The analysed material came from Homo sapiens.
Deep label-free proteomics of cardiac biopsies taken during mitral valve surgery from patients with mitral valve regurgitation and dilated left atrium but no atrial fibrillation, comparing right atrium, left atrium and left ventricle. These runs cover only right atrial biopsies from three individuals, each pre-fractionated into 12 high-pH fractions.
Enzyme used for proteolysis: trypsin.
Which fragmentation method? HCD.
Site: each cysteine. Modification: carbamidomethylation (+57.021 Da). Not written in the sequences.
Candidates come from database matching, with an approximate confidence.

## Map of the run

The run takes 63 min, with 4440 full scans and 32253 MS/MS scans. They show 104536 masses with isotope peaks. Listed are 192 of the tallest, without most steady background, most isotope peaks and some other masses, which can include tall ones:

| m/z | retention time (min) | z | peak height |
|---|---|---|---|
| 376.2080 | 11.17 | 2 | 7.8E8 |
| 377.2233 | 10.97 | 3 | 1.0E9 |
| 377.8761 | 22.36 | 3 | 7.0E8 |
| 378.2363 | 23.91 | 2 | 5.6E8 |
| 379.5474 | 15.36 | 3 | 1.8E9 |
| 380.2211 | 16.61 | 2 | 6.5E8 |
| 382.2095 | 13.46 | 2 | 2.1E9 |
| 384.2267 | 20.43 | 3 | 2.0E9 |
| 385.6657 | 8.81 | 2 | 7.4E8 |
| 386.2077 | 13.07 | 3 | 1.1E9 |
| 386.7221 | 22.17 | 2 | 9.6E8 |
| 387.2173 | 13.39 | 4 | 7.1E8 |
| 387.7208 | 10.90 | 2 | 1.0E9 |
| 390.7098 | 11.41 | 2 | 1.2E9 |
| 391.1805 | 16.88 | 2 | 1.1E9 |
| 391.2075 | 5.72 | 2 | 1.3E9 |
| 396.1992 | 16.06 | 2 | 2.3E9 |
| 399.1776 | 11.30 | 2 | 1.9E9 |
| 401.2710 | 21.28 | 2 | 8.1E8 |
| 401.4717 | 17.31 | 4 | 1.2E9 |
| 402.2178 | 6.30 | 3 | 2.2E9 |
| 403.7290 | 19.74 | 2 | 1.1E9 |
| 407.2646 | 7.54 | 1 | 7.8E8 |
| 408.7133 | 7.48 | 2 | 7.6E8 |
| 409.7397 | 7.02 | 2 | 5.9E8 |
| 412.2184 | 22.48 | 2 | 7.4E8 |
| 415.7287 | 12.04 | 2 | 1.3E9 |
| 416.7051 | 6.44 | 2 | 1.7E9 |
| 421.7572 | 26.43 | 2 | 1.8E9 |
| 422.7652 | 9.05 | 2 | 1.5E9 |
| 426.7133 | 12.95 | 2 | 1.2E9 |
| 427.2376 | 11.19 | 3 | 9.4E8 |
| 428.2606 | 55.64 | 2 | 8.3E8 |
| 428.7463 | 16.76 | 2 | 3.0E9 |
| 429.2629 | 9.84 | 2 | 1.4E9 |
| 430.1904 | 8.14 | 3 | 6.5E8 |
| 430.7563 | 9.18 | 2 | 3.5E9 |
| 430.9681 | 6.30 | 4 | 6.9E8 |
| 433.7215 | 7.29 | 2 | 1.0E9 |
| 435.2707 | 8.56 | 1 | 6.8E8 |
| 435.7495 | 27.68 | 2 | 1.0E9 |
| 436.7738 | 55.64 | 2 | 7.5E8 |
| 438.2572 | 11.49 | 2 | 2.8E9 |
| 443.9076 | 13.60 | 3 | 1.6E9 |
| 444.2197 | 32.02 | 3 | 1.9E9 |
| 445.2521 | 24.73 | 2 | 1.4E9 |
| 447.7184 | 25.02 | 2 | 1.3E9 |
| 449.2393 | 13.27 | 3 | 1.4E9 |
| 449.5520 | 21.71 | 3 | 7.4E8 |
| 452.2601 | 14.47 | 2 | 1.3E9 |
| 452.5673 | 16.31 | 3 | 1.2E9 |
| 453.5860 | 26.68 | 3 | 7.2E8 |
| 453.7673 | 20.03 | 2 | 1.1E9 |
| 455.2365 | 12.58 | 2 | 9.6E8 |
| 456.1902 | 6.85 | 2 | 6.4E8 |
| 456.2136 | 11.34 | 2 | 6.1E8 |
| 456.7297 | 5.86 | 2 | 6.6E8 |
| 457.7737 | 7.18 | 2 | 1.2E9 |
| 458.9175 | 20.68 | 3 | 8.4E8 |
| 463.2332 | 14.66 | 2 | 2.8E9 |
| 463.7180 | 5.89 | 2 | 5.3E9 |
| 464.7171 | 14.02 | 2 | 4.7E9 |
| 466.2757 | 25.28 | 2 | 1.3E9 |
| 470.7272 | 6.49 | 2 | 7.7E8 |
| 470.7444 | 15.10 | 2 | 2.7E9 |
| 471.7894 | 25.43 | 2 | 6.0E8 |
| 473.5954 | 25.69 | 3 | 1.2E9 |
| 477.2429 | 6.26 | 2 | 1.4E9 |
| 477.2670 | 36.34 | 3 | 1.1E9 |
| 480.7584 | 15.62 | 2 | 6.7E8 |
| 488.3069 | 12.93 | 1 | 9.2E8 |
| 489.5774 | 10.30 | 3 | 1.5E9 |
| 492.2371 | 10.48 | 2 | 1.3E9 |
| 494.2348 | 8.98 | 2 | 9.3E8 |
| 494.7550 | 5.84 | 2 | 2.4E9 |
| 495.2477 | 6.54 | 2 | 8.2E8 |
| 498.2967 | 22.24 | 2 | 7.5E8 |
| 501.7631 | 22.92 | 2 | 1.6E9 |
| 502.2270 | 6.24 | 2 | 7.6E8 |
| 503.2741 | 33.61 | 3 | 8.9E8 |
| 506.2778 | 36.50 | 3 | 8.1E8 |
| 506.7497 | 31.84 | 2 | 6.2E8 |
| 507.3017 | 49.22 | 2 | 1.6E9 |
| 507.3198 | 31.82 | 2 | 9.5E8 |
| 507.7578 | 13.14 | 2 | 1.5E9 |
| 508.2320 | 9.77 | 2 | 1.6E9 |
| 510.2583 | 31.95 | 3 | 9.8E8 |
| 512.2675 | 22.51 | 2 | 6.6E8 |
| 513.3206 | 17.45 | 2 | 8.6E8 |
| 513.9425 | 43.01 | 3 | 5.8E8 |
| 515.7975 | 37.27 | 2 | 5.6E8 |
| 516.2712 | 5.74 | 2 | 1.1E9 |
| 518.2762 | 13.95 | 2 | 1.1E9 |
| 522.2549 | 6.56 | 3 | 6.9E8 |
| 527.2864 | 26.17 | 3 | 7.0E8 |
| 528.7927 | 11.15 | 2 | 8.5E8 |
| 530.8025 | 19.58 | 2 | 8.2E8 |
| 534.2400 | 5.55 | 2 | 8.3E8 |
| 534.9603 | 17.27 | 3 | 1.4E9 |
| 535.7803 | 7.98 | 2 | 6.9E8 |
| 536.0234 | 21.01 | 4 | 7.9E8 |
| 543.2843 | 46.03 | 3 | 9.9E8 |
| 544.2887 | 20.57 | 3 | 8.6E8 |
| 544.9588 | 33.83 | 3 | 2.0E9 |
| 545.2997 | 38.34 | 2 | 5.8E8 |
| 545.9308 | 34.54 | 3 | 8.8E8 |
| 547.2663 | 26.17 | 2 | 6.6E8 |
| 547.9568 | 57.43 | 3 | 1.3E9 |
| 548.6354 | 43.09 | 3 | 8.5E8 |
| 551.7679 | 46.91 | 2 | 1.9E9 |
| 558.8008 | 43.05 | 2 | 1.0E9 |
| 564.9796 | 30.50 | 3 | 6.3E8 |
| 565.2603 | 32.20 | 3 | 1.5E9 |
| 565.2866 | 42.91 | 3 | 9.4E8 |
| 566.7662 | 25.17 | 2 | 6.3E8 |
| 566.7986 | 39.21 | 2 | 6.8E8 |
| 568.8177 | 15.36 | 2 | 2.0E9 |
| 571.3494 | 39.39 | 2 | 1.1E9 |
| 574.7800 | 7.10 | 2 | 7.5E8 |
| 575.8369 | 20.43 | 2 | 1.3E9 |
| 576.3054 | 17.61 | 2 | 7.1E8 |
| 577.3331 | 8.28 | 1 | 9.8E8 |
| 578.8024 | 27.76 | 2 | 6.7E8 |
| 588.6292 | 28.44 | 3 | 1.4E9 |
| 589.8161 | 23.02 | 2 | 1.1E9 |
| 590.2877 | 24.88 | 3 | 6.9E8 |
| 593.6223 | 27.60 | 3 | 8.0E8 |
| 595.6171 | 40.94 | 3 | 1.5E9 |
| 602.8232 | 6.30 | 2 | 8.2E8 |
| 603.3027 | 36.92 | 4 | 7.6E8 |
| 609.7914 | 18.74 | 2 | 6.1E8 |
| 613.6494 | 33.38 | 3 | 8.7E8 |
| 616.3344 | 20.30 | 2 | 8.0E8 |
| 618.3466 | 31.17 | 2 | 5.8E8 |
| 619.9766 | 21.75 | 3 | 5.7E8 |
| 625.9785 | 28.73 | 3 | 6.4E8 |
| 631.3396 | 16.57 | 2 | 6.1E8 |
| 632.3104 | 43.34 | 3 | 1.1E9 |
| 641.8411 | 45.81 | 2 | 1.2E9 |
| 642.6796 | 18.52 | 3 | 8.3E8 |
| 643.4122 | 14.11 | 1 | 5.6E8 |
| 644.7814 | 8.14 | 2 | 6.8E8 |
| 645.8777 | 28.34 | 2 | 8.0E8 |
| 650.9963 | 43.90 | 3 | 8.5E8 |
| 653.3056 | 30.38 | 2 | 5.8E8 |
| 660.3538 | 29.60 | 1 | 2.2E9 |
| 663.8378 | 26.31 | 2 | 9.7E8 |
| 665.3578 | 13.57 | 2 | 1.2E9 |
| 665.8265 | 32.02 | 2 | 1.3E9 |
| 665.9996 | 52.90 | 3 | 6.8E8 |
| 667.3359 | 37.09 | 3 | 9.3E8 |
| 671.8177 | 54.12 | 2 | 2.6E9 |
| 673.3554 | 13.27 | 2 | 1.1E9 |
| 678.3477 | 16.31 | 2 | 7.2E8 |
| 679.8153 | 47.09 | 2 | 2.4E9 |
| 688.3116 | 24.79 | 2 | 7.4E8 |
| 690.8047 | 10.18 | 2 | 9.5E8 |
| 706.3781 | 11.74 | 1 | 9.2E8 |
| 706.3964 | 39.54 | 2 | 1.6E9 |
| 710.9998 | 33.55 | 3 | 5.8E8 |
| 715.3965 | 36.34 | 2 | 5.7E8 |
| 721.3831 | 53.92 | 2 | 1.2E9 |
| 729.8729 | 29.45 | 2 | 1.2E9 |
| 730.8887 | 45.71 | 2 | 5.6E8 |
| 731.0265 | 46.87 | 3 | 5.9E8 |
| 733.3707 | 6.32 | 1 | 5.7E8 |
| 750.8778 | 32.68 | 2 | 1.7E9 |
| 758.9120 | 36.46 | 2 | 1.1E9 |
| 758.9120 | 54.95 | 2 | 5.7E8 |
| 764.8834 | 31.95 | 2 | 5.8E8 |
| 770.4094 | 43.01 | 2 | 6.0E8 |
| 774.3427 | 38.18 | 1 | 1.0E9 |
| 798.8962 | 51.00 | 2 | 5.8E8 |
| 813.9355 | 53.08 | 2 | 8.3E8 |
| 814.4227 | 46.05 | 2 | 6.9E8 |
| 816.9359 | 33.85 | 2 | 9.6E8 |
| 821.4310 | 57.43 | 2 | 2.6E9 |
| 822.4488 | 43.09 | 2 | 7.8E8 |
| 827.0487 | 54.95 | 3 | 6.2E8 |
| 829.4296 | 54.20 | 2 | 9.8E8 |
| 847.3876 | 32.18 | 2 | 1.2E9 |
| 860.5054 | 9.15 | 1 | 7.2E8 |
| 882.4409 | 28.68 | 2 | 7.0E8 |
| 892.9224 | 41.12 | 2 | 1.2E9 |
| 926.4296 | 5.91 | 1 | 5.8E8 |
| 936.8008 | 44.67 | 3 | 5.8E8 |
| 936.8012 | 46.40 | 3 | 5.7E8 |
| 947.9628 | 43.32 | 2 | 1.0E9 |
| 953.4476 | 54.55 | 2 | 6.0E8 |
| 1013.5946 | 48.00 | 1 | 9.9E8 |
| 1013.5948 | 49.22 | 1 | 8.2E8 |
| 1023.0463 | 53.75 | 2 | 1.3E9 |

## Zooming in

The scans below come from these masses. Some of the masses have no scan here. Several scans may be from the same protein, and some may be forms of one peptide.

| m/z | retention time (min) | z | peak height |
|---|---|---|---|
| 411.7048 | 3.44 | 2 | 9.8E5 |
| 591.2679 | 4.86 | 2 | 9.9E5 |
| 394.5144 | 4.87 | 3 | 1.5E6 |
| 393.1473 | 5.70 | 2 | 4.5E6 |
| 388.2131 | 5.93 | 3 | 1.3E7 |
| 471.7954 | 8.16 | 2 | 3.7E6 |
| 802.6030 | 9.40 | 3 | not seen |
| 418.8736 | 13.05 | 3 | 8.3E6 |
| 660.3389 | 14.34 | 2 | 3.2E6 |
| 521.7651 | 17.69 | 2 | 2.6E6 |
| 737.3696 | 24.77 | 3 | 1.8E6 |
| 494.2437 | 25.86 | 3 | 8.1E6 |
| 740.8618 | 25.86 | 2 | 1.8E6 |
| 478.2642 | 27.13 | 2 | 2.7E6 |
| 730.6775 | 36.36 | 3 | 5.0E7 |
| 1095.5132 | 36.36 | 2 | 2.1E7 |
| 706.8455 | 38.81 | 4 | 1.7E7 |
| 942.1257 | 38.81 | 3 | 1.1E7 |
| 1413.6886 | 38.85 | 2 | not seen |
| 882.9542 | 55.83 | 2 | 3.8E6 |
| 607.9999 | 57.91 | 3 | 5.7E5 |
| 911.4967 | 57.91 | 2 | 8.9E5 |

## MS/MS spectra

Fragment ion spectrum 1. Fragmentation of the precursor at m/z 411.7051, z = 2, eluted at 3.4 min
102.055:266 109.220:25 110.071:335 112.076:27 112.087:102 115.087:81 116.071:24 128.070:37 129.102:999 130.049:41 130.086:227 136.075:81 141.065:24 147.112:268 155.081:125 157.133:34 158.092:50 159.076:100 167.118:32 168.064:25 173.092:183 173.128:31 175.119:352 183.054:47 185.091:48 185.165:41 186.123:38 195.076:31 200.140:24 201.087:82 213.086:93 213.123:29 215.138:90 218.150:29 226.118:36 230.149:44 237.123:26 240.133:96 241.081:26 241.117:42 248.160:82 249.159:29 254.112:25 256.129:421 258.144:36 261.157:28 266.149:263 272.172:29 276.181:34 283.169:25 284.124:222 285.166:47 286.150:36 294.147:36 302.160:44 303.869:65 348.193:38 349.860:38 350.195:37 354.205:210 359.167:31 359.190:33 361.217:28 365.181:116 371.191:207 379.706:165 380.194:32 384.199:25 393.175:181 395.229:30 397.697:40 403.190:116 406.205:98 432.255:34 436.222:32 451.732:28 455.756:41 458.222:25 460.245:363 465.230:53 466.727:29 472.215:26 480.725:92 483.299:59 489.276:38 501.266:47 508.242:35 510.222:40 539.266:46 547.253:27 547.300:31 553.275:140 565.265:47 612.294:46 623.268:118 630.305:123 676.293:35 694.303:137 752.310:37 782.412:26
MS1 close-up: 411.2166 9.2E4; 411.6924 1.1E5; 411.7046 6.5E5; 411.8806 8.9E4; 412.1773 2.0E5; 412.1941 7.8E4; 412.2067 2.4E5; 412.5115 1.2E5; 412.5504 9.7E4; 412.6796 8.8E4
Ion assignments: imm E 102.06; y1-H2O 129.10; y1-NH3 130.09; y1 147.11; a2 230.15; b2-H2O 240.13; b2-NH3 241.12; b5-H2O 2+ 256.13; b2 258.14; y2 294.15; a3 359.19; y3 365.18; precursor-CH4SO 2+ 379.71; precursor-NH3 2+ 403.19; y4 436.22; b4 458.22; y5-CH4SO 501.27; y5-H2O 547.25; y5 565.27; b6-CH4SO 612.29; y6-CH4SO 630.31; b6 676.29; y6 694.30
First choice: KEEAAM(ox)K
Conf.: secure, 99%
Source protein: Protein FAM162A (FAM162A, Q96A26)

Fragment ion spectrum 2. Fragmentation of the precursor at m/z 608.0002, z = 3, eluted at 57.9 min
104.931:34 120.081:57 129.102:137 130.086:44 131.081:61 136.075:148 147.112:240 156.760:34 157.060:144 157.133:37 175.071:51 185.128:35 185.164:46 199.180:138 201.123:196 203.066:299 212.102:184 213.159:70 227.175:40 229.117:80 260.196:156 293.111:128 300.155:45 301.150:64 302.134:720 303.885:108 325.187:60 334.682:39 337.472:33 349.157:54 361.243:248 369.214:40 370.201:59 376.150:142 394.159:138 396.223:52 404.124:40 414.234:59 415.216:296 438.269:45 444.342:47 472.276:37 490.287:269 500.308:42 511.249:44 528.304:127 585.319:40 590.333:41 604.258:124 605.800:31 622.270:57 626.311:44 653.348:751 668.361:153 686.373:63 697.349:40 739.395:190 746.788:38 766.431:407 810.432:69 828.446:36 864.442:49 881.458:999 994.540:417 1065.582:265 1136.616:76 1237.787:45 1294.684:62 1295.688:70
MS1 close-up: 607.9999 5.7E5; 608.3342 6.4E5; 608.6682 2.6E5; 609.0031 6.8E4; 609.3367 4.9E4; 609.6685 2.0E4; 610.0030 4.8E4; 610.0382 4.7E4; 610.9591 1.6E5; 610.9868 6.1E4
Ion assignments: y1-H2O 129.10; y1-NH3 130.09; imm Y 136.08; y1 147.11; internal AL-CO 157.13; a2 175.07; internal AL 185.13; internal VL-CO 185.16; internal LL-CO 199.18; internal LD-CO 201.12; b2 203.07; internal VL 213.16; internal LL 227.18; internal LD 229.12; y2 260.20; internal YE 293.11; internal ALD 300.16; internal GTAA 301.15; b3 302.13; y3 361.24; internal YET-H2O 376.15; internal YET 394.16; b4 415.22; y4-H2O 472.28; y4 490.29; a5 500.31; b5 528.30; b6 585.32; y5 653.35; b7-H2O 668.36; b7 686.37; b8-H2O 739.40; y6 766.43; b9-H2O 810.43; b9 828.45; y7-NH3 864.44; y7 881.46; y8 994.54; y9 1065.58; y10 1136.62; y12 1294.68; y12 isotope 1295.69
First choice: SDVLLGTAALDIYETLK
Conf.: secure, 99%
Source protein: E3 ubiquitin-protein ligase Itchy homolog (ITCH, Q96J02)

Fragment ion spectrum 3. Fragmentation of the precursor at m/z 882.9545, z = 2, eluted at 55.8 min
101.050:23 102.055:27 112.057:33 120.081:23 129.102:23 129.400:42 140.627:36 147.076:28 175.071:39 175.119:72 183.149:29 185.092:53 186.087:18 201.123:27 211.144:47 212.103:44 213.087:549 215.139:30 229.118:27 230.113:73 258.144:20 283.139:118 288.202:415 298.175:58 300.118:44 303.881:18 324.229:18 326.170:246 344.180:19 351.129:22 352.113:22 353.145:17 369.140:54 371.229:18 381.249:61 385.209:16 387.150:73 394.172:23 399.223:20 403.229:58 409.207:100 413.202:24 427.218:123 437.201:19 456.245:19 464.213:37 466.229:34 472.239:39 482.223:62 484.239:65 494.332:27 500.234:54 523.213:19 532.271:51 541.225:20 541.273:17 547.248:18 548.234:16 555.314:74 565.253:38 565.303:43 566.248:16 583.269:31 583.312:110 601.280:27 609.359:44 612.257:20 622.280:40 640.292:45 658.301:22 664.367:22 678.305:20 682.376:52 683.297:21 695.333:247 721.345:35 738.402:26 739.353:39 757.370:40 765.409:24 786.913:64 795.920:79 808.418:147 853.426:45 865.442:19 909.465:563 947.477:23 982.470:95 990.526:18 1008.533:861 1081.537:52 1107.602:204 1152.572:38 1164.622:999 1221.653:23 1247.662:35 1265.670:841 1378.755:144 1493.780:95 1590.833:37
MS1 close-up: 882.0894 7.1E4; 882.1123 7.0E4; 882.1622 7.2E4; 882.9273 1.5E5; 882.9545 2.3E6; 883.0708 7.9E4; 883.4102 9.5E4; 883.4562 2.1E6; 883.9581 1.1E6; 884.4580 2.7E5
Ion assignments: imm E 102.06; a2 147.08; b2 175.07; y1 175.12; internal SP 185.09; internal VT 201.12; internal PD 213.09; internal LT 215.14; internal DL 229.12; internal TGV 258.14; y2 288.20; internal SPD 300.12; internal PDL 326.17; b4-H2O 369.14; internal LTGV 371.23; b4 387.15; y3 403.23; internal SPDL 413.20; internal PDLT 427.22; a5 472.24; b5-H2O 482.22; internal PDLTG 484.24; b5 500.23; y4 532.27; b6-H2O 583.27; b6 601.28; b7-H2O 640.29; b7 658.30; y5-NH3 678.31; y5 695.33; b8-H2O 739.35; b8 757.37; y14-H2O 2+ 786.91; y14 2+ 795.92; y6 808.42; y7 909.47; y8-H2O 990.53; y8 1008.53; y9 1107.60; y10 1164.62; y11-H2O 1247.66; y11 1265.67; y12 1378.76; y13 1493.78; y14 1590.83
First choice: SSPDLTGVVTIYEDLR
Conf.: secure, 99%
Source protein: Target of Myb1 membrane trafficking protein (TOM1, O60784)

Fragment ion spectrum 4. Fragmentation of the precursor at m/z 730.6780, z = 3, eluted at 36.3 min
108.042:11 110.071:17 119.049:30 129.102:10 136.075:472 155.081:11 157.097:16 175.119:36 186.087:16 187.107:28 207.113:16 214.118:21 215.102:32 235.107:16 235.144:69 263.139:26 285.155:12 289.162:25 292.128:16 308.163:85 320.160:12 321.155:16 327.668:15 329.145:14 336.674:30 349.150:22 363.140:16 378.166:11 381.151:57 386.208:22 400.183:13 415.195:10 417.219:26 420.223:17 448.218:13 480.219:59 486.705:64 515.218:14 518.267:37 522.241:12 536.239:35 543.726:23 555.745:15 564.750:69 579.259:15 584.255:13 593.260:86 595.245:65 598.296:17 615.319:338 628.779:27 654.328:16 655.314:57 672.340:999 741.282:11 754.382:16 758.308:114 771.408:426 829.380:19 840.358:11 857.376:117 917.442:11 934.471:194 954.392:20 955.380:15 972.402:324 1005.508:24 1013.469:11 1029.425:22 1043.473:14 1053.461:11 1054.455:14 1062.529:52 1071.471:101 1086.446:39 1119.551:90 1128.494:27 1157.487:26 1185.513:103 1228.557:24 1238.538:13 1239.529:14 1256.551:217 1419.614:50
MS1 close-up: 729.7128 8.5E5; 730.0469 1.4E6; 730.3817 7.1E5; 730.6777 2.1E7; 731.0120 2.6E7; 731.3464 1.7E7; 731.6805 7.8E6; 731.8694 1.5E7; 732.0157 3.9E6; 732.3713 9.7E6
Ion assignments: imm H 110.07; internal VG-CO 129.10; imm Y 136.08; internal GP 155.08; internal VG 157.10; y1 175.12; internal GGA 186.09; internal VD-CO 187.11; internal AY-CO 207.11; internal VGG 214.12; internal VD 215.10; internal AY 235.11; internal YV-CO 235.14; internal YV 263.14; internal VGGA 285.16; y2 289.16; internal GAY 292.13; y5 2+ 308.16; internal YVG 320.16; y6-H2O 2+ 327.67; internal DVGG 329.15; y6 2+ 336.67; internal GGAY 349.15; b3-H2O 363.14; internal VDY 378.17; b3 381.15; y7 2+ 386.21; y3 417.22; b4 480.22; b8 2+ 486.71; y4 518.27; b9 2+ 536.24; b10-H2O 2+ 555.75; b10 2+ 564.75; b11-H2O 2+ 584.26; b11 2+ 593.26; b5 595.25; y5-NH3 598.30; y5 615.32; b12 2+ 628.78; y6-H2O 654.33; y6-NH3 655.31; y6 672.34; b6-NH3 741.28; y7-NH3 754.38; b6 758.31; y7 771.41; a7 829.38; b7-NH3 840.36; b7 857.38; y8-NH3 917.44; y8 934.47; b8-H2O 954.39; b8-NH3 955.38; b8 972.40; y9 1005.51; a9 1043.47; b9-H2O 1053.46; y10 1062.53; b9 1071.47; y11 1119.55; b10 1128.49; b11 1185.51; a12 1228.56; b12-H2O 1238.54; b12-NH3 1239.53; b12 1256.55; b13 1419.61
First choice: NEHVDYVDVGGAYVGPTQNR
Conf.: secure, 99%
Source protein: Amine oxidase [flavin-containing] A (MAOA, P21397)

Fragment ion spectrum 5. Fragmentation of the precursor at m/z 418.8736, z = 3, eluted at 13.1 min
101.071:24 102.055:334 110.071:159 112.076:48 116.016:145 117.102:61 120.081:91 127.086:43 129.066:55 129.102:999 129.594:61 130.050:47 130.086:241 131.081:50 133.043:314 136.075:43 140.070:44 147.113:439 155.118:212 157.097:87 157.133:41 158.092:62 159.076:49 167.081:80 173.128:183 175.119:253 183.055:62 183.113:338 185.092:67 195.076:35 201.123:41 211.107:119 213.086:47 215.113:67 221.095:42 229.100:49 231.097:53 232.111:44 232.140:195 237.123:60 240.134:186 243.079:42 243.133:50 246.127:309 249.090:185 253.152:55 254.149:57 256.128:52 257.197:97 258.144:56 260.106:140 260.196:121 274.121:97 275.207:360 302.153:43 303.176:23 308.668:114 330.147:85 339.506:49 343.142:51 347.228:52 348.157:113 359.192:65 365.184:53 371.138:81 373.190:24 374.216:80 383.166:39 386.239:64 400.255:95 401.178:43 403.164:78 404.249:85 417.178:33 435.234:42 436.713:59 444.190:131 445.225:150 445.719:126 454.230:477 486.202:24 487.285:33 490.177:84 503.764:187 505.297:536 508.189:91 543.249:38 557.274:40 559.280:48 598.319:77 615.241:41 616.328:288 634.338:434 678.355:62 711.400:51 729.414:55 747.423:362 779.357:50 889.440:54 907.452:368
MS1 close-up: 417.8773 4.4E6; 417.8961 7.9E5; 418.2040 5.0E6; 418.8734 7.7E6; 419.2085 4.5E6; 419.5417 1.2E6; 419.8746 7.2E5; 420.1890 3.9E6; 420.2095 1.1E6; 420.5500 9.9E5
Ion assignments: imm E 102.06; y1-H2O 129.10; y2-NH3 2+ 129.59; y1-NH3 130.09; imm C(cam) 133.04; y1 147.11; internal TV-CO 173.13; internal TV-H2O 183.11; b2-CH4SO 185.09; internal TV 201.12; internal ET-H2O 213.09; a2 221.10; internal ET 231.10; internal VC-CO 232.11; internal EK-H2O 240.13; internal LE 243.13; internal CL-CO 246.13; b2 249.09; y4 2+ 253.15; y2-H2O 257.20; internal EK 258.14; internal VC 260.11; internal CL 274.12; y2 275.21; y5-H2O 2+ 308.67; b3-H2O 330.15; b3 348.16; internal TEK 359.19; internal VCL 373.19; y6 2+ 374.22; y3-H2O 386.24; internal CLE 403.16; y3 404.25; b4-CH4SO 444.19; y7-H2O 2+ 445.23; y7-NH3 2+ 445.72; y7 2+ 454.23; y4-H2O 487.29; b4-H2O 490.18; y8 2+ 503.76; y4 505.30; b4 508.19; b5-CH4SO 557.27; y5-H2O 616.33; y5 634.34; y6-H2O 729.41; y6 747.42; y7-H2O 889.44; y7 907.45
First choice: M(ox)TVCLETEKK
Conf.: secure, 99%
Source protein: Biliverdin reductase A (BLVRA, P53004)

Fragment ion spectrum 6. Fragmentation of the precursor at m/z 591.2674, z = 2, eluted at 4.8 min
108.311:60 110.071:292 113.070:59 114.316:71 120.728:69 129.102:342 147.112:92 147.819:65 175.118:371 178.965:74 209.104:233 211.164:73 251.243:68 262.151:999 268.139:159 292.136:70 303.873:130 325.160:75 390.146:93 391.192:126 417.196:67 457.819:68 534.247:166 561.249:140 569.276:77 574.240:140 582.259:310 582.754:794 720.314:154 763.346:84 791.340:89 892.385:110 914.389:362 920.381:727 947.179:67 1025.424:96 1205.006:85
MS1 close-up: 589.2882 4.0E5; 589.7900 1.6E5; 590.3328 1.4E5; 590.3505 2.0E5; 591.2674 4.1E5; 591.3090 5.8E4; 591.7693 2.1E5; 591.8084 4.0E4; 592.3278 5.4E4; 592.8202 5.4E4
Ion assignments: imm H 110.07; y1 175.12; y2 262.15; b2 268.14; b3 325.16; y3 391.19; b5-NH3 574.24; precursor-H2O 2+ 582.26; precursor-NH3 2+ 582.75; y6 720.31; a7 763.35; b7 791.34; a8 892.39; y8 914.39; b8 920.38
First choice: (pyro)-QRGHEAEESR
Conf.: secure, 99%
Source protein: Oxysterol-binding protein 1 (OSBP, P22059)

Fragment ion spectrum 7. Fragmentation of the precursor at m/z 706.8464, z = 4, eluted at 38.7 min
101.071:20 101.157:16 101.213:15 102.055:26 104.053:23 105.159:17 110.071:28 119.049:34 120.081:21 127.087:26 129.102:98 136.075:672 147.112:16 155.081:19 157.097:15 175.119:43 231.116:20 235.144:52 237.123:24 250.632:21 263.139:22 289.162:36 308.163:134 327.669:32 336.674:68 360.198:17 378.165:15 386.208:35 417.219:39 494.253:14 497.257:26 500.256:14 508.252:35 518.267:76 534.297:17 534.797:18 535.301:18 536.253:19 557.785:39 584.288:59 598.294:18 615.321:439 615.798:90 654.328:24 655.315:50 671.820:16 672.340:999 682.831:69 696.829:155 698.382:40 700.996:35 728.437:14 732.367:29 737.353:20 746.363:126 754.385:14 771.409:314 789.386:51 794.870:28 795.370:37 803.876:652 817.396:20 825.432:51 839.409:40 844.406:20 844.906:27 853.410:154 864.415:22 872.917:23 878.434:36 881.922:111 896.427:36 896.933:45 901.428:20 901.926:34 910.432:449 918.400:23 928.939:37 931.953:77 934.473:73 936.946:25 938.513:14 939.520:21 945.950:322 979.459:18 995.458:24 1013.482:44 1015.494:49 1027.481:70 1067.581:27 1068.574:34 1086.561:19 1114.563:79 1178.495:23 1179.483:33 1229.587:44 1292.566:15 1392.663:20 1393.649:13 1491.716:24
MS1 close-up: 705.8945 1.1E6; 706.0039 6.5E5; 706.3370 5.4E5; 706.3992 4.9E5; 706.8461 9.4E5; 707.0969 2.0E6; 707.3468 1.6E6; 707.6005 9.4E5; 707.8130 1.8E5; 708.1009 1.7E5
Relative to scan 4, this peptide measures about 634.34 Da heavier. The peaks in common include scan 4's y4, y5, y5 2+, y6, y6 2+, y7, y7 2+ and y8. Shifted by that mass: scan 4's b3 to 1015.49 (b8 here), b4 to 1114.56 (b9 here), b5 to 1229.59 (b10 here), b6 to 1392.66 (b11 here), b7 to 1491.72 (b12 here).
Ion assignments: imm Q 101.07; imm E 102.06; imm H 110.07; internal GP-CO 127.09; internal VG-CO 129.10; imm Y 136.08; internal GP 155.08; internal VG 157.10; y1 175.12; internal YV-CO 235.14; a2 237.12; y4-H2O 2+ 250.63; internal YV 263.14; y2 289.16; y5 2+ 308.16; y6-H2O 2+ 327.67; y6 2+ 336.67; internal VDY 378.17; y7 2+ 386.21; y3 417.22; y9-H2O 2+ 494.25; y4-H2O 500.26; b8 2+ 508.25; y4 518.27; b13 3+ 536.25; b9 2+ 557.79; y5-NH3 598.29; y5 615.32; y6-H2O 654.33; y6-NH3 655.32; y6 672.34; b11 2+ 696.83; b6-NH3 732.37; b20 3+ 737.35; b12 2+ 746.36; y7-NH3 754.39; y7 771.41; y15-H2O 2+ 789.39; b13-H2O 2+ 794.87; b13-NH3 2+ 795.37; b13 2+ 803.88; b14-H2O 2+ 844.41; b14-H2O 2+ isotope 844.91; b14 2+ 853.41; b15-H2O 2+ 872.92; b7 878.43; b15 2+ 881.92; y17-H2O 2+ 896.43; y17-NH3 2+ 896.93; b16-H2O 2+ 901.43; b16-NH3 2+ 901.93; b16 2+ 910.43; y8 934.47; b17-H2O 2+ 936.95; b17 2+ 945.95; b8 1015.49; b18 2+ 1027.48; a9 1086.56; b9 1114.56; b10 1229.59; b11 1392.66; b12 1491.72
First choice: TYTIRNEHVDYVDVGGAYVGPTQNR
Conf.: secure, 99%
Source protein: Amine oxidase [flavin-containing] A (MAOA, P21397)
Probably mixed in: KMEGDLNEMEIQLSHANR/3 at m/z 705.67, with y3 360.20; y4 497.26; y5 584.29; y7 825.43; y8 938.51

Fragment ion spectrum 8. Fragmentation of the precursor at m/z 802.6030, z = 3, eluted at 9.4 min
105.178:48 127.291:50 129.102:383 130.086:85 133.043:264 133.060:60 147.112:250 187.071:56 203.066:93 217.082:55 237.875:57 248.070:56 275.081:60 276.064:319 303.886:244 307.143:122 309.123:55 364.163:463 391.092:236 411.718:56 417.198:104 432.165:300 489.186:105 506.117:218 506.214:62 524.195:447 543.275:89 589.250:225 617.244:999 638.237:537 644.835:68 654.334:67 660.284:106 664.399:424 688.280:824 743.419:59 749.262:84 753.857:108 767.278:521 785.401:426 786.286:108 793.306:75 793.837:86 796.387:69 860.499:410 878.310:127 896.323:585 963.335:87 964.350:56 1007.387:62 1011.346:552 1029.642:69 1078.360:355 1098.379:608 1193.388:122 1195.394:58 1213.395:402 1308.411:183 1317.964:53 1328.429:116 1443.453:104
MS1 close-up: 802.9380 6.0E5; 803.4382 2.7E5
Ion assignments: y1-H2O 129.10; y1-NH3 130.09; imm C(cam) 133.04; y1 147.11; internal AD 187.07; internal DS 203.07; internal CD-CO 248.07; internal NC 275.08; internal CD 276.06; y2 307.14; b5 2+ 309.12; y3 364.16; internal DCD 391.09; b3 432.17; b4 489.19; internal DCDD 506.12; y4 524.20; a5 589.25; b5 617.24; y5 638.24; a6 660.28; b6 688.28; y6-H2O 749.26; y6 767.28; b7-NH3 786.29; y7-H2O 878.31; y7 896.32; b8 963.34; y8 1011.35; b9 1078.36; y9 1098.38; b10 1193.39; y10-H2O 1195.39; y10 1213.40; b11 1308.41; y11 1328.43; y12 1443.45
First choice: RCDGQADCDDDSDEENCGCK
Conf.: secure, 99%
Source protein: Atrial natriuretic peptide-converting enzyme (CORIN, Q9Y5Q5)

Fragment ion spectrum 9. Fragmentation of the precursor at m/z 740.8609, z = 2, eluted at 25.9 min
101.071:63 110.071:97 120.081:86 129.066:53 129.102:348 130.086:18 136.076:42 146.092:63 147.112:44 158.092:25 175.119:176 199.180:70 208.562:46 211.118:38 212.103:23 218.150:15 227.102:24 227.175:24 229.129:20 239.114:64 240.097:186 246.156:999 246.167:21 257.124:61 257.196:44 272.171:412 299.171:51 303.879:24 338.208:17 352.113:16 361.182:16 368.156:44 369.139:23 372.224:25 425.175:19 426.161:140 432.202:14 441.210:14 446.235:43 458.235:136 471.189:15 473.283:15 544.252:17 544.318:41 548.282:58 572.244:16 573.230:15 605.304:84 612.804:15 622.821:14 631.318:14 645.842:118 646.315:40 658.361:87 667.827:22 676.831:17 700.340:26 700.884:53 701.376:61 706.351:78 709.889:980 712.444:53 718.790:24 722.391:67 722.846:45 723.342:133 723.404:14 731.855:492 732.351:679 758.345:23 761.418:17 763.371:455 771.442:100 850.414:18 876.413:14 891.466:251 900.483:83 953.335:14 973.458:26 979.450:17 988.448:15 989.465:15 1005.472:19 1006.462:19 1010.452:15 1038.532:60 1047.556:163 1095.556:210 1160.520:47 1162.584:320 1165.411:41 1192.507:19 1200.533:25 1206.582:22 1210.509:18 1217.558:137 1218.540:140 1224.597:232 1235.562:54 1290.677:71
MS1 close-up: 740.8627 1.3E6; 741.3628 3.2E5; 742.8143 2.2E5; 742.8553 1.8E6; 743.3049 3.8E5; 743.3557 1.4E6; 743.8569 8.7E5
Ion assignments: a1 101.07; imm F 120.08; y1-NH3 158.09; y1 175.12; a2 229.13; b2-H2O 239.11; b2-NH3 240.10; y2 246.16; b2 257.12; y3 361.18; b3-H2O 368.16; b3-NH3 369.14; b4-H2O 425.18; b4-NH3 426.16; y4-NH3 441.21; y8 2+ 446.24; y4 458.24; y10 2+ 548.28; b5-H2O 572.24; b5-NH3 573.23; y5 605.30; y11 2+ 612.80; y12-H2O 2+ 667.83; y12 2+ 676.83; b6-H2O 700.34; y6 706.35; precursor-H2O 2+ 731.86; precursor-NH3 2+ 732.35; b7-NH3 758.35; y7 763.37; b8 876.41; y8 891.47; b9-H2O 1005.47; b9-NH3 1006.46; y9 1038.53; y10 1095.56; y11-H2O 1206.58; b11-H2O 1217.56; b11-NH3 1218.54; y11 1224.60; b11 1235.56
First choice: QQEGFKGTFPDAR
Conf.: secure, 99%
Source protein: Non-POU domain-containing octamer-binding protein (NONO, Q15233)

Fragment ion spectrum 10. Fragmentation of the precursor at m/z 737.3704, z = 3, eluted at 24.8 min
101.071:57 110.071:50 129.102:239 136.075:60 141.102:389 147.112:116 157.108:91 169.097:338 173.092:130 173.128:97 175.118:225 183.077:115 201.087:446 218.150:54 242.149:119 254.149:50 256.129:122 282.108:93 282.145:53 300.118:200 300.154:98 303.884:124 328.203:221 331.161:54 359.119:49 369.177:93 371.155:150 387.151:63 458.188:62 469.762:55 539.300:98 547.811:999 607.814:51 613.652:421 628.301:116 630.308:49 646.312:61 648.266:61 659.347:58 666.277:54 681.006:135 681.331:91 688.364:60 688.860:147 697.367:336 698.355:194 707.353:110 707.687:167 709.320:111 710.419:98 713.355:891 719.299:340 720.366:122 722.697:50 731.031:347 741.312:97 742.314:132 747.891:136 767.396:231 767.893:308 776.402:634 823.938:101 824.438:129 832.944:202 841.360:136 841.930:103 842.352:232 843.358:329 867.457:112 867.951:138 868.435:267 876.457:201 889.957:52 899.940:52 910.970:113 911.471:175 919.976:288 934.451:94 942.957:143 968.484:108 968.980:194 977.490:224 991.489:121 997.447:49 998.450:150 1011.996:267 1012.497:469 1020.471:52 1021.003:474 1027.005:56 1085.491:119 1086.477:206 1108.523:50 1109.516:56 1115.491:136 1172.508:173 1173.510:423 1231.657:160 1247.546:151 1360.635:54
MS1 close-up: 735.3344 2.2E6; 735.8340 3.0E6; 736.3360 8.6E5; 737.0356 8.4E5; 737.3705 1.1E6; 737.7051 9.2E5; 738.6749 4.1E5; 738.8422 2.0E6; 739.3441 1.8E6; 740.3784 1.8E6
Ion assignments: a2 141.10; y1-H2O 157.11; b2 169.10; y1 175.12; b3 256.13; internal PSD-H2O 282.11; internal PSD 300.12; y6 2+ 328.20; b4 371.16; internal PSDS 387.15; b5 458.19; y10-NH3 2+ 539.30; y10 2+ 547.81; y20 3+ 681.01; y13-H2O 2+ 688.36; y13-NH3 2+ 688.86; y13 2+ 697.37; y21 3+ 713.36; precursor-H2O 3+ 731.03; y14 2+ 747.89; y15-H2O 2+ 767.40; y15-NH3 2+ 767.89; y15 2+ 776.40; y16-H2O 2+ 823.94; y16-NH3 2+ 824.44; y16 2+ 832.94; y17-H2O 2+ 867.46; y17-NH3 2+ 867.95; y17 2+ 876.46; y18-H2O 2+ 910.97; y18-NH3 2+ 911.47; y18 2+ 919.98; y19-H2O 2+ 968.48; y19-NH3 2+ 968.98; y19 2+ 977.49; y20-H2O 2+ 1012.00; y20-NH3 2+ 1012.50; y20 2+ 1021.00; b12 1115.49; b13 1172.51; b13 isotope 1173.51
First choice: APSDSSLGTPSDGRPELRGPGR via the M+1 peak
Conf.: secure, 99%
Source protein: Cdc42-interacting protein 4 (TRIP10, Q15642)

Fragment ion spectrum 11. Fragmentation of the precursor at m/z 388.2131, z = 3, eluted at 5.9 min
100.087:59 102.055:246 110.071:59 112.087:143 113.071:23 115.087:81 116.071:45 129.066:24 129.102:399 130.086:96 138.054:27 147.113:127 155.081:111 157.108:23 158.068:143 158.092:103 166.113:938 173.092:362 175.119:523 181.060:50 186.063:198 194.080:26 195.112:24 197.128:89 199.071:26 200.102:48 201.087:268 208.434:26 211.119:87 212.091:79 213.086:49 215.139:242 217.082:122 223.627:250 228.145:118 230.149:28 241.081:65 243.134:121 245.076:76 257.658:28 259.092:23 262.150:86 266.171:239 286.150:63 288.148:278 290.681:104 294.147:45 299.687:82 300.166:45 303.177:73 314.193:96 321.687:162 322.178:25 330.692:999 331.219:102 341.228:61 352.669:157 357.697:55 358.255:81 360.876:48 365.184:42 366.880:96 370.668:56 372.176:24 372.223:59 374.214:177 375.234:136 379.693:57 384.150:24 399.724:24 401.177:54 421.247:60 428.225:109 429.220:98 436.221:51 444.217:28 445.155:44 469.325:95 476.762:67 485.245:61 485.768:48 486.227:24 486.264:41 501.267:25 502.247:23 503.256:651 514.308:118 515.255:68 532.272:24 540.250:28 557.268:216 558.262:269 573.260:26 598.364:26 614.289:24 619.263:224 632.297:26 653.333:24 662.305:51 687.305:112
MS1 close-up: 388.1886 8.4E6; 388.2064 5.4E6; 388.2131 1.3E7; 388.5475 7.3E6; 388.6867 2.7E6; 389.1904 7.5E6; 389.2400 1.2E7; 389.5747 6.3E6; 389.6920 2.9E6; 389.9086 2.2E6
Compared with scan 1, the neutral mass is about 340.22 Da heavier. Shared peaks include scan 1's y1, y2, y3 and y4. Shifted by that mass: scan 1's b2 to 598.36 (b5 here).
Ion assignments: imm E 102.06; imm R-NH3 112.09; y1-H2O 129.10; y1-NH3 130.09; y1 147.11; b2-NH3 211.12; b2 228.15; y2-CH4SO 230.15; b5-H2O 2+ 290.68; y2 294.15; b5 2+ 299.69; b3 341.23; y3 365.18; precursor-CH4SO 3+ 366.88; y4-CH4SO 372.22; b7 2+ 399.72; y4 436.22; b4 469.33; y5-CH4SO 501.27; b5 598.36
First choice: ARLKEEAAM(ox)K
Conf.: probable, 90%
Source protein: Protein FAM162A (FAM162A, Q96A26)

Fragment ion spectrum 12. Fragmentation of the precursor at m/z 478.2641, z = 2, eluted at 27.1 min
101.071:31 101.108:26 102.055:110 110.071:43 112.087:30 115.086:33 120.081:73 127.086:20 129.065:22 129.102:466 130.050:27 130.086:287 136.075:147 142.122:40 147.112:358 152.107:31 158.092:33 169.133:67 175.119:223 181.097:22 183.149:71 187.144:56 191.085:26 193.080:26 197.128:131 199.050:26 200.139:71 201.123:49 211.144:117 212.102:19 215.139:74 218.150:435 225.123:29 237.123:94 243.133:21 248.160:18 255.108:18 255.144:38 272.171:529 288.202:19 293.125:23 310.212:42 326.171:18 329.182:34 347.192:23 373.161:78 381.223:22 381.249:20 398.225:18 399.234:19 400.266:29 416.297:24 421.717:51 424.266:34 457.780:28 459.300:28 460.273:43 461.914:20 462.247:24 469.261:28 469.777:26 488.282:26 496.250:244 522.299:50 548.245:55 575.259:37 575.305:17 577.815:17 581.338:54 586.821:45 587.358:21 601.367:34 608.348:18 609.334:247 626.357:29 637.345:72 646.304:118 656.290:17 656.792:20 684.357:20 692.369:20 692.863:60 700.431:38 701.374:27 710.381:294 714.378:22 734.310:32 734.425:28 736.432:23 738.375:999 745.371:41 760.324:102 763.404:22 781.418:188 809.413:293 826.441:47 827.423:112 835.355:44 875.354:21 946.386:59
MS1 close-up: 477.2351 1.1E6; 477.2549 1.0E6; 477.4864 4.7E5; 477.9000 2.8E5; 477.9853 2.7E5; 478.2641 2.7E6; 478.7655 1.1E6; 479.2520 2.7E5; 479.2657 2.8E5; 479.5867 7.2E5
Ion assignments: imm Q 101.07; imm K 101.11; imm E 102.06; imm R-NH3 112.09; y1-H2O 129.10; y1-NH3 130.09; y1 147.11; a2 197.13; y2-H2O 200.14; y2-NH3 201.12; y2 218.15; b2 225.12; y3-H2O 329.18; y3 347.19; b3 381.22; y4 460.27; precursor-H2O 2+ 469.26; b4 496.25; y5 575.31; a5 581.34; b5 609.33; a6 710.38; y6-NH3 714.38; b6 738.38; a7 781.42; b7 809.41
First choice: (pyro)-QLRDLEAK
Conf.: secure, 99%
Source protein: Unconventional myosin-XVIIIa (MYO18A, Q92614)

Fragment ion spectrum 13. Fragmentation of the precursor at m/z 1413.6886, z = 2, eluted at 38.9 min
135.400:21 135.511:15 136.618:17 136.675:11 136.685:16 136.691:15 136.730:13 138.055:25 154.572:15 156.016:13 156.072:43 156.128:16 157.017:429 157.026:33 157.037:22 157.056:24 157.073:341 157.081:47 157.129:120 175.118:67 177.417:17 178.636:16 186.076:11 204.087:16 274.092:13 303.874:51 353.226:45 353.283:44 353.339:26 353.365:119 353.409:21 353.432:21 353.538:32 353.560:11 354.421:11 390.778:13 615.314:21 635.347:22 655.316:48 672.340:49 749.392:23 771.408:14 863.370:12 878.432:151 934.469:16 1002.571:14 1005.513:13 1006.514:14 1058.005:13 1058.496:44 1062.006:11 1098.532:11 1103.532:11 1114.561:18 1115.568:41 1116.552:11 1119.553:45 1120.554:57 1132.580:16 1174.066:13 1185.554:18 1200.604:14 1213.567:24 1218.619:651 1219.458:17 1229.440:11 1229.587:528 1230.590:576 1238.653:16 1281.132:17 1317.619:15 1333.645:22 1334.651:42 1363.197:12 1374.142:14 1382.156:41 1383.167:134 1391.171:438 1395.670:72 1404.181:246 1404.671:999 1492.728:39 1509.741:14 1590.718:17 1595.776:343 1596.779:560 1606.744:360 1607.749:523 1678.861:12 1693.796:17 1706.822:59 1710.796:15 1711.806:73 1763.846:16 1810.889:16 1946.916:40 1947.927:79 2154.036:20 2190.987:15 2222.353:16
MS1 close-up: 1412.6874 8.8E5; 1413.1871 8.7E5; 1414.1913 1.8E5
Ion assignments: y1 175.12; y5 615.31; b5 635.35; y6-NH3 655.32; y6 672.34; b6 749.39; y7 771.41; b7 878.43; y8 934.47; y9 1005.51; y9 isotope 1006.51; b9 1114.56; b9 isotope 1115.57; y11 1119.55; y11 isotope 1120.55; y12-H2O 1200.60; y12 1218.62; b10 1229.59; b10 isotope 1230.59; y13 1333.65; y13 isotope 1334.65; y15 1595.78; y15 isotope 1596.78; b13 1606.74; b13 isotope 1607.75; y16 1710.80; y16 isotope 1711.81; y18 1946.92; y18 isotope 1947.93
First choice: TYTIRNEHVDYVDVGGAYVGPTQNR via the M+2 peak
Conf.: secure, 99%
Source protein: Amine oxidase [flavin-containing] A (MAOA, P21397)

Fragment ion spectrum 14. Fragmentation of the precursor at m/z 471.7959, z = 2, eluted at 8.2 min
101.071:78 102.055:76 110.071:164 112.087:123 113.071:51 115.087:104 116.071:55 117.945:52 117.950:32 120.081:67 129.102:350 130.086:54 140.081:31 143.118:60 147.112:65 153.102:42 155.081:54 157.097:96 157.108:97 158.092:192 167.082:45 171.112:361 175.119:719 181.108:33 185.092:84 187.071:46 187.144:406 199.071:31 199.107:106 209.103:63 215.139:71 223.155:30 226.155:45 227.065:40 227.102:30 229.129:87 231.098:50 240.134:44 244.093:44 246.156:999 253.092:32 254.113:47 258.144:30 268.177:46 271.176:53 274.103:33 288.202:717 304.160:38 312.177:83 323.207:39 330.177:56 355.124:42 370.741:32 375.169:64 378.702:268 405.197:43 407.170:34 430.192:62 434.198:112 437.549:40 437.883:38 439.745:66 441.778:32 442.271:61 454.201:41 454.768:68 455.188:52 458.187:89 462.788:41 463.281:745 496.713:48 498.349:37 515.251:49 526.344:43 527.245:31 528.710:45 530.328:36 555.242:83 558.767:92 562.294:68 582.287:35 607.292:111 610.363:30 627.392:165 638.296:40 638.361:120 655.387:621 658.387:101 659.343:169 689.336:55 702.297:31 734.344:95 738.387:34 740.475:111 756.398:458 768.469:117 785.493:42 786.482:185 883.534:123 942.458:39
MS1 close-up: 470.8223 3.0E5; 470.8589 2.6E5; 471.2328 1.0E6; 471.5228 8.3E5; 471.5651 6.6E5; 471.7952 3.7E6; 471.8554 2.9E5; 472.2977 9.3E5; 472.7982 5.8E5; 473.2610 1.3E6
Ion assignments: imm Q 101.07; imm E 102.06; imm R-NH3 112.09; y1-H2O 157.11; y1-NH3 158.09; y1 175.12; b2-NH3 268.18; y2-NH3 271.18; y2 288.20; precursor-H2O 2+ 462.79; precursor-NH3 2+ 463.28; a4 498.35; b4 526.34; y4 530.33; a5 627.39; b5-NH3 638.36; b5 655.39; y5 658.39; a6 740.48; b6 768.47; y6 786.48
First choice: RKQLELR
Conf.: secure, 99%
Source protein: Non-POU domain-containing octamer-binding protein (NONO, Q15233)
Probably mixed in: TPPSSGEPPKSGDR/3 at m/z 471.23, with b2 199.11; y4 434.20; b6 527.25; y5 562.29; y6 659.34; y7 756.40; y9 942.46

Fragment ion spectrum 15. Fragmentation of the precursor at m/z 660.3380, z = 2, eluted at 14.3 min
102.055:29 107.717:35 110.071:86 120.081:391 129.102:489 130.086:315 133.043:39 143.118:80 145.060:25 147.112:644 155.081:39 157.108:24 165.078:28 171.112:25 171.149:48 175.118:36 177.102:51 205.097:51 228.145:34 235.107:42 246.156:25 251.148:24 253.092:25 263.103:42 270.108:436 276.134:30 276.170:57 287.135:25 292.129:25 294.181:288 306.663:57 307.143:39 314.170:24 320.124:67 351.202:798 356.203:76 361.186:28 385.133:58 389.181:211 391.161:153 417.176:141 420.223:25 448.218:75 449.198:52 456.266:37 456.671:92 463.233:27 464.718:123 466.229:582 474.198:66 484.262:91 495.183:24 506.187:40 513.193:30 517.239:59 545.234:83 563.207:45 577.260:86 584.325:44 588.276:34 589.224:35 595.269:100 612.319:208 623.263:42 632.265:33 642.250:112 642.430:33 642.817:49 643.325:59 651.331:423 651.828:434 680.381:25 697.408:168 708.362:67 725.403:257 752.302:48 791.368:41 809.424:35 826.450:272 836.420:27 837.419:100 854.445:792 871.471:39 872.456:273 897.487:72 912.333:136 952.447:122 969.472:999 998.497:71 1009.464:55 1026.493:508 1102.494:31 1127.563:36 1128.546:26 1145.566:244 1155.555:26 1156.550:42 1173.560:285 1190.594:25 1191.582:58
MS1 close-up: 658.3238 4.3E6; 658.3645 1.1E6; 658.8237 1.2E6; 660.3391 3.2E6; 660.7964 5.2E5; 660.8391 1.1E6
Ion assignments: imm E 102.06; imm F 120.08; y1-H2O 129.10; y1-NH3 130.09; y1 147.11; internal GF-CO 177.10; internal GF 205.10; b2 228.15; y2-H2O 276.17; y2 294.18; b5 2+ 306.66; internal N(deam)GF 320.12; y3 351.20; b3 356.20; y4-H2O 448.22; y4-NH3 449.20; a4 456.27; y4 466.23; b4 484.26; y5-H2O 577.26; a5 584.33; y5 595.27; b5 612.32; precursor-H2O 2+ 651.33; precursor-NH3 2+ 651.83; a6 697.41; b6 725.40; a7 826.45; y7 836.42; b7-NH3 837.42; b7 854.45; b8-NH3 952.45; b8 969.47; a9 998.50; b9-NH3 1009.46; b9 1026.49; a10 1145.57; b10-H2O 1155.56; b10 1173.56
First choice: RAQQQLEN(deam)GFK
Conf.: secure, 99%
Source protein: Cdc42-interacting protein 4 (TRIP10, Q15642)

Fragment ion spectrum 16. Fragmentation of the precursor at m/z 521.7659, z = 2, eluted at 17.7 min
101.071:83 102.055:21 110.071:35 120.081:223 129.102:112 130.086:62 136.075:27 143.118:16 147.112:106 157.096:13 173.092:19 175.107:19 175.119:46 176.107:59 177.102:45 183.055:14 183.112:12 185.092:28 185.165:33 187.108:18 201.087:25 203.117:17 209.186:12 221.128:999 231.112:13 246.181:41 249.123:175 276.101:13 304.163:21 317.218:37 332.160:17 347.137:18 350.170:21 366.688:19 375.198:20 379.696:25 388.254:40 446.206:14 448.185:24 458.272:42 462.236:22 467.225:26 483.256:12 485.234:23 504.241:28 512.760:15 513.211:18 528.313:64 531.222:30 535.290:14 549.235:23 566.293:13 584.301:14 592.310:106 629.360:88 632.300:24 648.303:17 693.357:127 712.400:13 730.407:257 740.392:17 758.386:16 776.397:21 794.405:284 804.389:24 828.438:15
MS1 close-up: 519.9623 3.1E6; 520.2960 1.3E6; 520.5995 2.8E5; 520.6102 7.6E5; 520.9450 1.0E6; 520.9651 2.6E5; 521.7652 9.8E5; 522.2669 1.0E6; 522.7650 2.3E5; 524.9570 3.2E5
Ion assignments: imm F 120.08; y1-H2O 129.10; y1-NH3 130.09; y1 147.11; a2 221.13; b2-H2O 231.11; y2 246.18; b2 249.12; internal GM(ox)A 276.10; y3 317.22; b3-H2O 332.16; internal GM(ox)AA 347.14; b3 350.17; y4 388.25; y9-H2O 2+ 462.24; precursor-H2O 2+ 512.76; y6-CH4SO 528.31; y5 535.29; y6 592.31; y7-CH4SO 629.36; y7 693.36; y8-CH4SO 730.41; y8-H2O 776.40; y8 794.41
First choice: TFTTGM(ox)AAVK
Conf.: secure, 99%
Source protein: Unconventional myosin-XVIIIa (MYO18A, Q92614)

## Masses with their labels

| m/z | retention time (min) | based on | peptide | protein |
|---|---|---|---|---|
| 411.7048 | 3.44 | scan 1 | KEEAAM(ox)K | FAM162A |
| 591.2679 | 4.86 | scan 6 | (pyro)-QRGHEAEESR | OSBP |
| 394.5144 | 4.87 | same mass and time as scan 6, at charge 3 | (pyro)-QRGHEAEESR | OSBP |
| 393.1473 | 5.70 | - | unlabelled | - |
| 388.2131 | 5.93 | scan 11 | ARLKEEAAM(ox)K | FAM162A |
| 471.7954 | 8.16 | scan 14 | RKQLELR | NONO |
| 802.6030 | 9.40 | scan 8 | RCDGQADCDDDSDEENCGCK | CORIN |
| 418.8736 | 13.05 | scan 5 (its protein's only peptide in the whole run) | M(ox)TVCLETEKK | BLVRA (rests on one peptide) |
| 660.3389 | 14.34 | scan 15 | RAQQQLEN(deam)GFK | TRIP10 |
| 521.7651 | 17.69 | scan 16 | TFTTGM(ox)AAVK | MYO18A |
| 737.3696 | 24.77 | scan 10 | APSDSSLGTPSDGRPELRGPGR via the M+1 peak | TRIP10 |
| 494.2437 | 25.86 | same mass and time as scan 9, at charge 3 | QQEGFKGTFPDAR | NONO |
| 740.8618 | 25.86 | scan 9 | QQEGFKGTFPDAR | NONO |
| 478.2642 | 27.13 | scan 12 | (pyro)-QLRDLEAK | MYO18A |
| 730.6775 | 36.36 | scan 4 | NEHVDYVDVGGAYVGPTQNR | MAOA |
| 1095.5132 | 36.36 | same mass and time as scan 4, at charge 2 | NEHVDYVDVGGAYVGPTQNR | MAOA |
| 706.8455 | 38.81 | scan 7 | TYTIRNEHVDYVDVGGAYVGPTQNR | MAOA |
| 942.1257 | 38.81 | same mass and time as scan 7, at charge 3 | TYTIRNEHVDYVDVGGAYVGPTQNR | MAOA |
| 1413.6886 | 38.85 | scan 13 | TYTIRNEHVDYVDVGGAYVGPTQNR via the M+2 peak | MAOA |
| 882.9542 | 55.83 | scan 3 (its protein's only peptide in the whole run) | SSPDLTGVVTIYEDLR | TOM1 (rests on one peptide) |
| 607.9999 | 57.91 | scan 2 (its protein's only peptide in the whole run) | SDVLLGTAALDIYETLK | ITCH (rests on one peptide) |
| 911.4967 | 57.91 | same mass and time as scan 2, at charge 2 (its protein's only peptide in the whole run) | SDVLLGTAALDIYETLK | ITCH (rests on one peptide) |

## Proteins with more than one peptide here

- Scans 1 and 11: 2 peptides of Protein FAM162A (FAM162A, Q96A26). These scans cover residues 141-150 of its 154 residues.
- Scans 4, 7 and 13: 2 peptides of Amine oxidase [flavin-containing] A (MAOA, P21397). These scans cover residues 52-76 of its 527 residues.
- Scans 9 and 14: 2 peptides of Non-POU domain-containing octamer-binding protein (NONO, Q15233). These scans cover residues 337-343 and 366-378 of its 471 residues.
- Scans 10 and 15: 2 peptides of Cdc42-interacting protein 4 (TRIP10, Q15642). These scans cover residues 122-132 and 294-315 of its 601 residues.
- Scans 12 and 16: 2 peptides of Unconventional myosin-XVIIIa (MYO18A, Q92614). These scans cover residues 1008-1017 and 1543-1550 of its 2054 residues.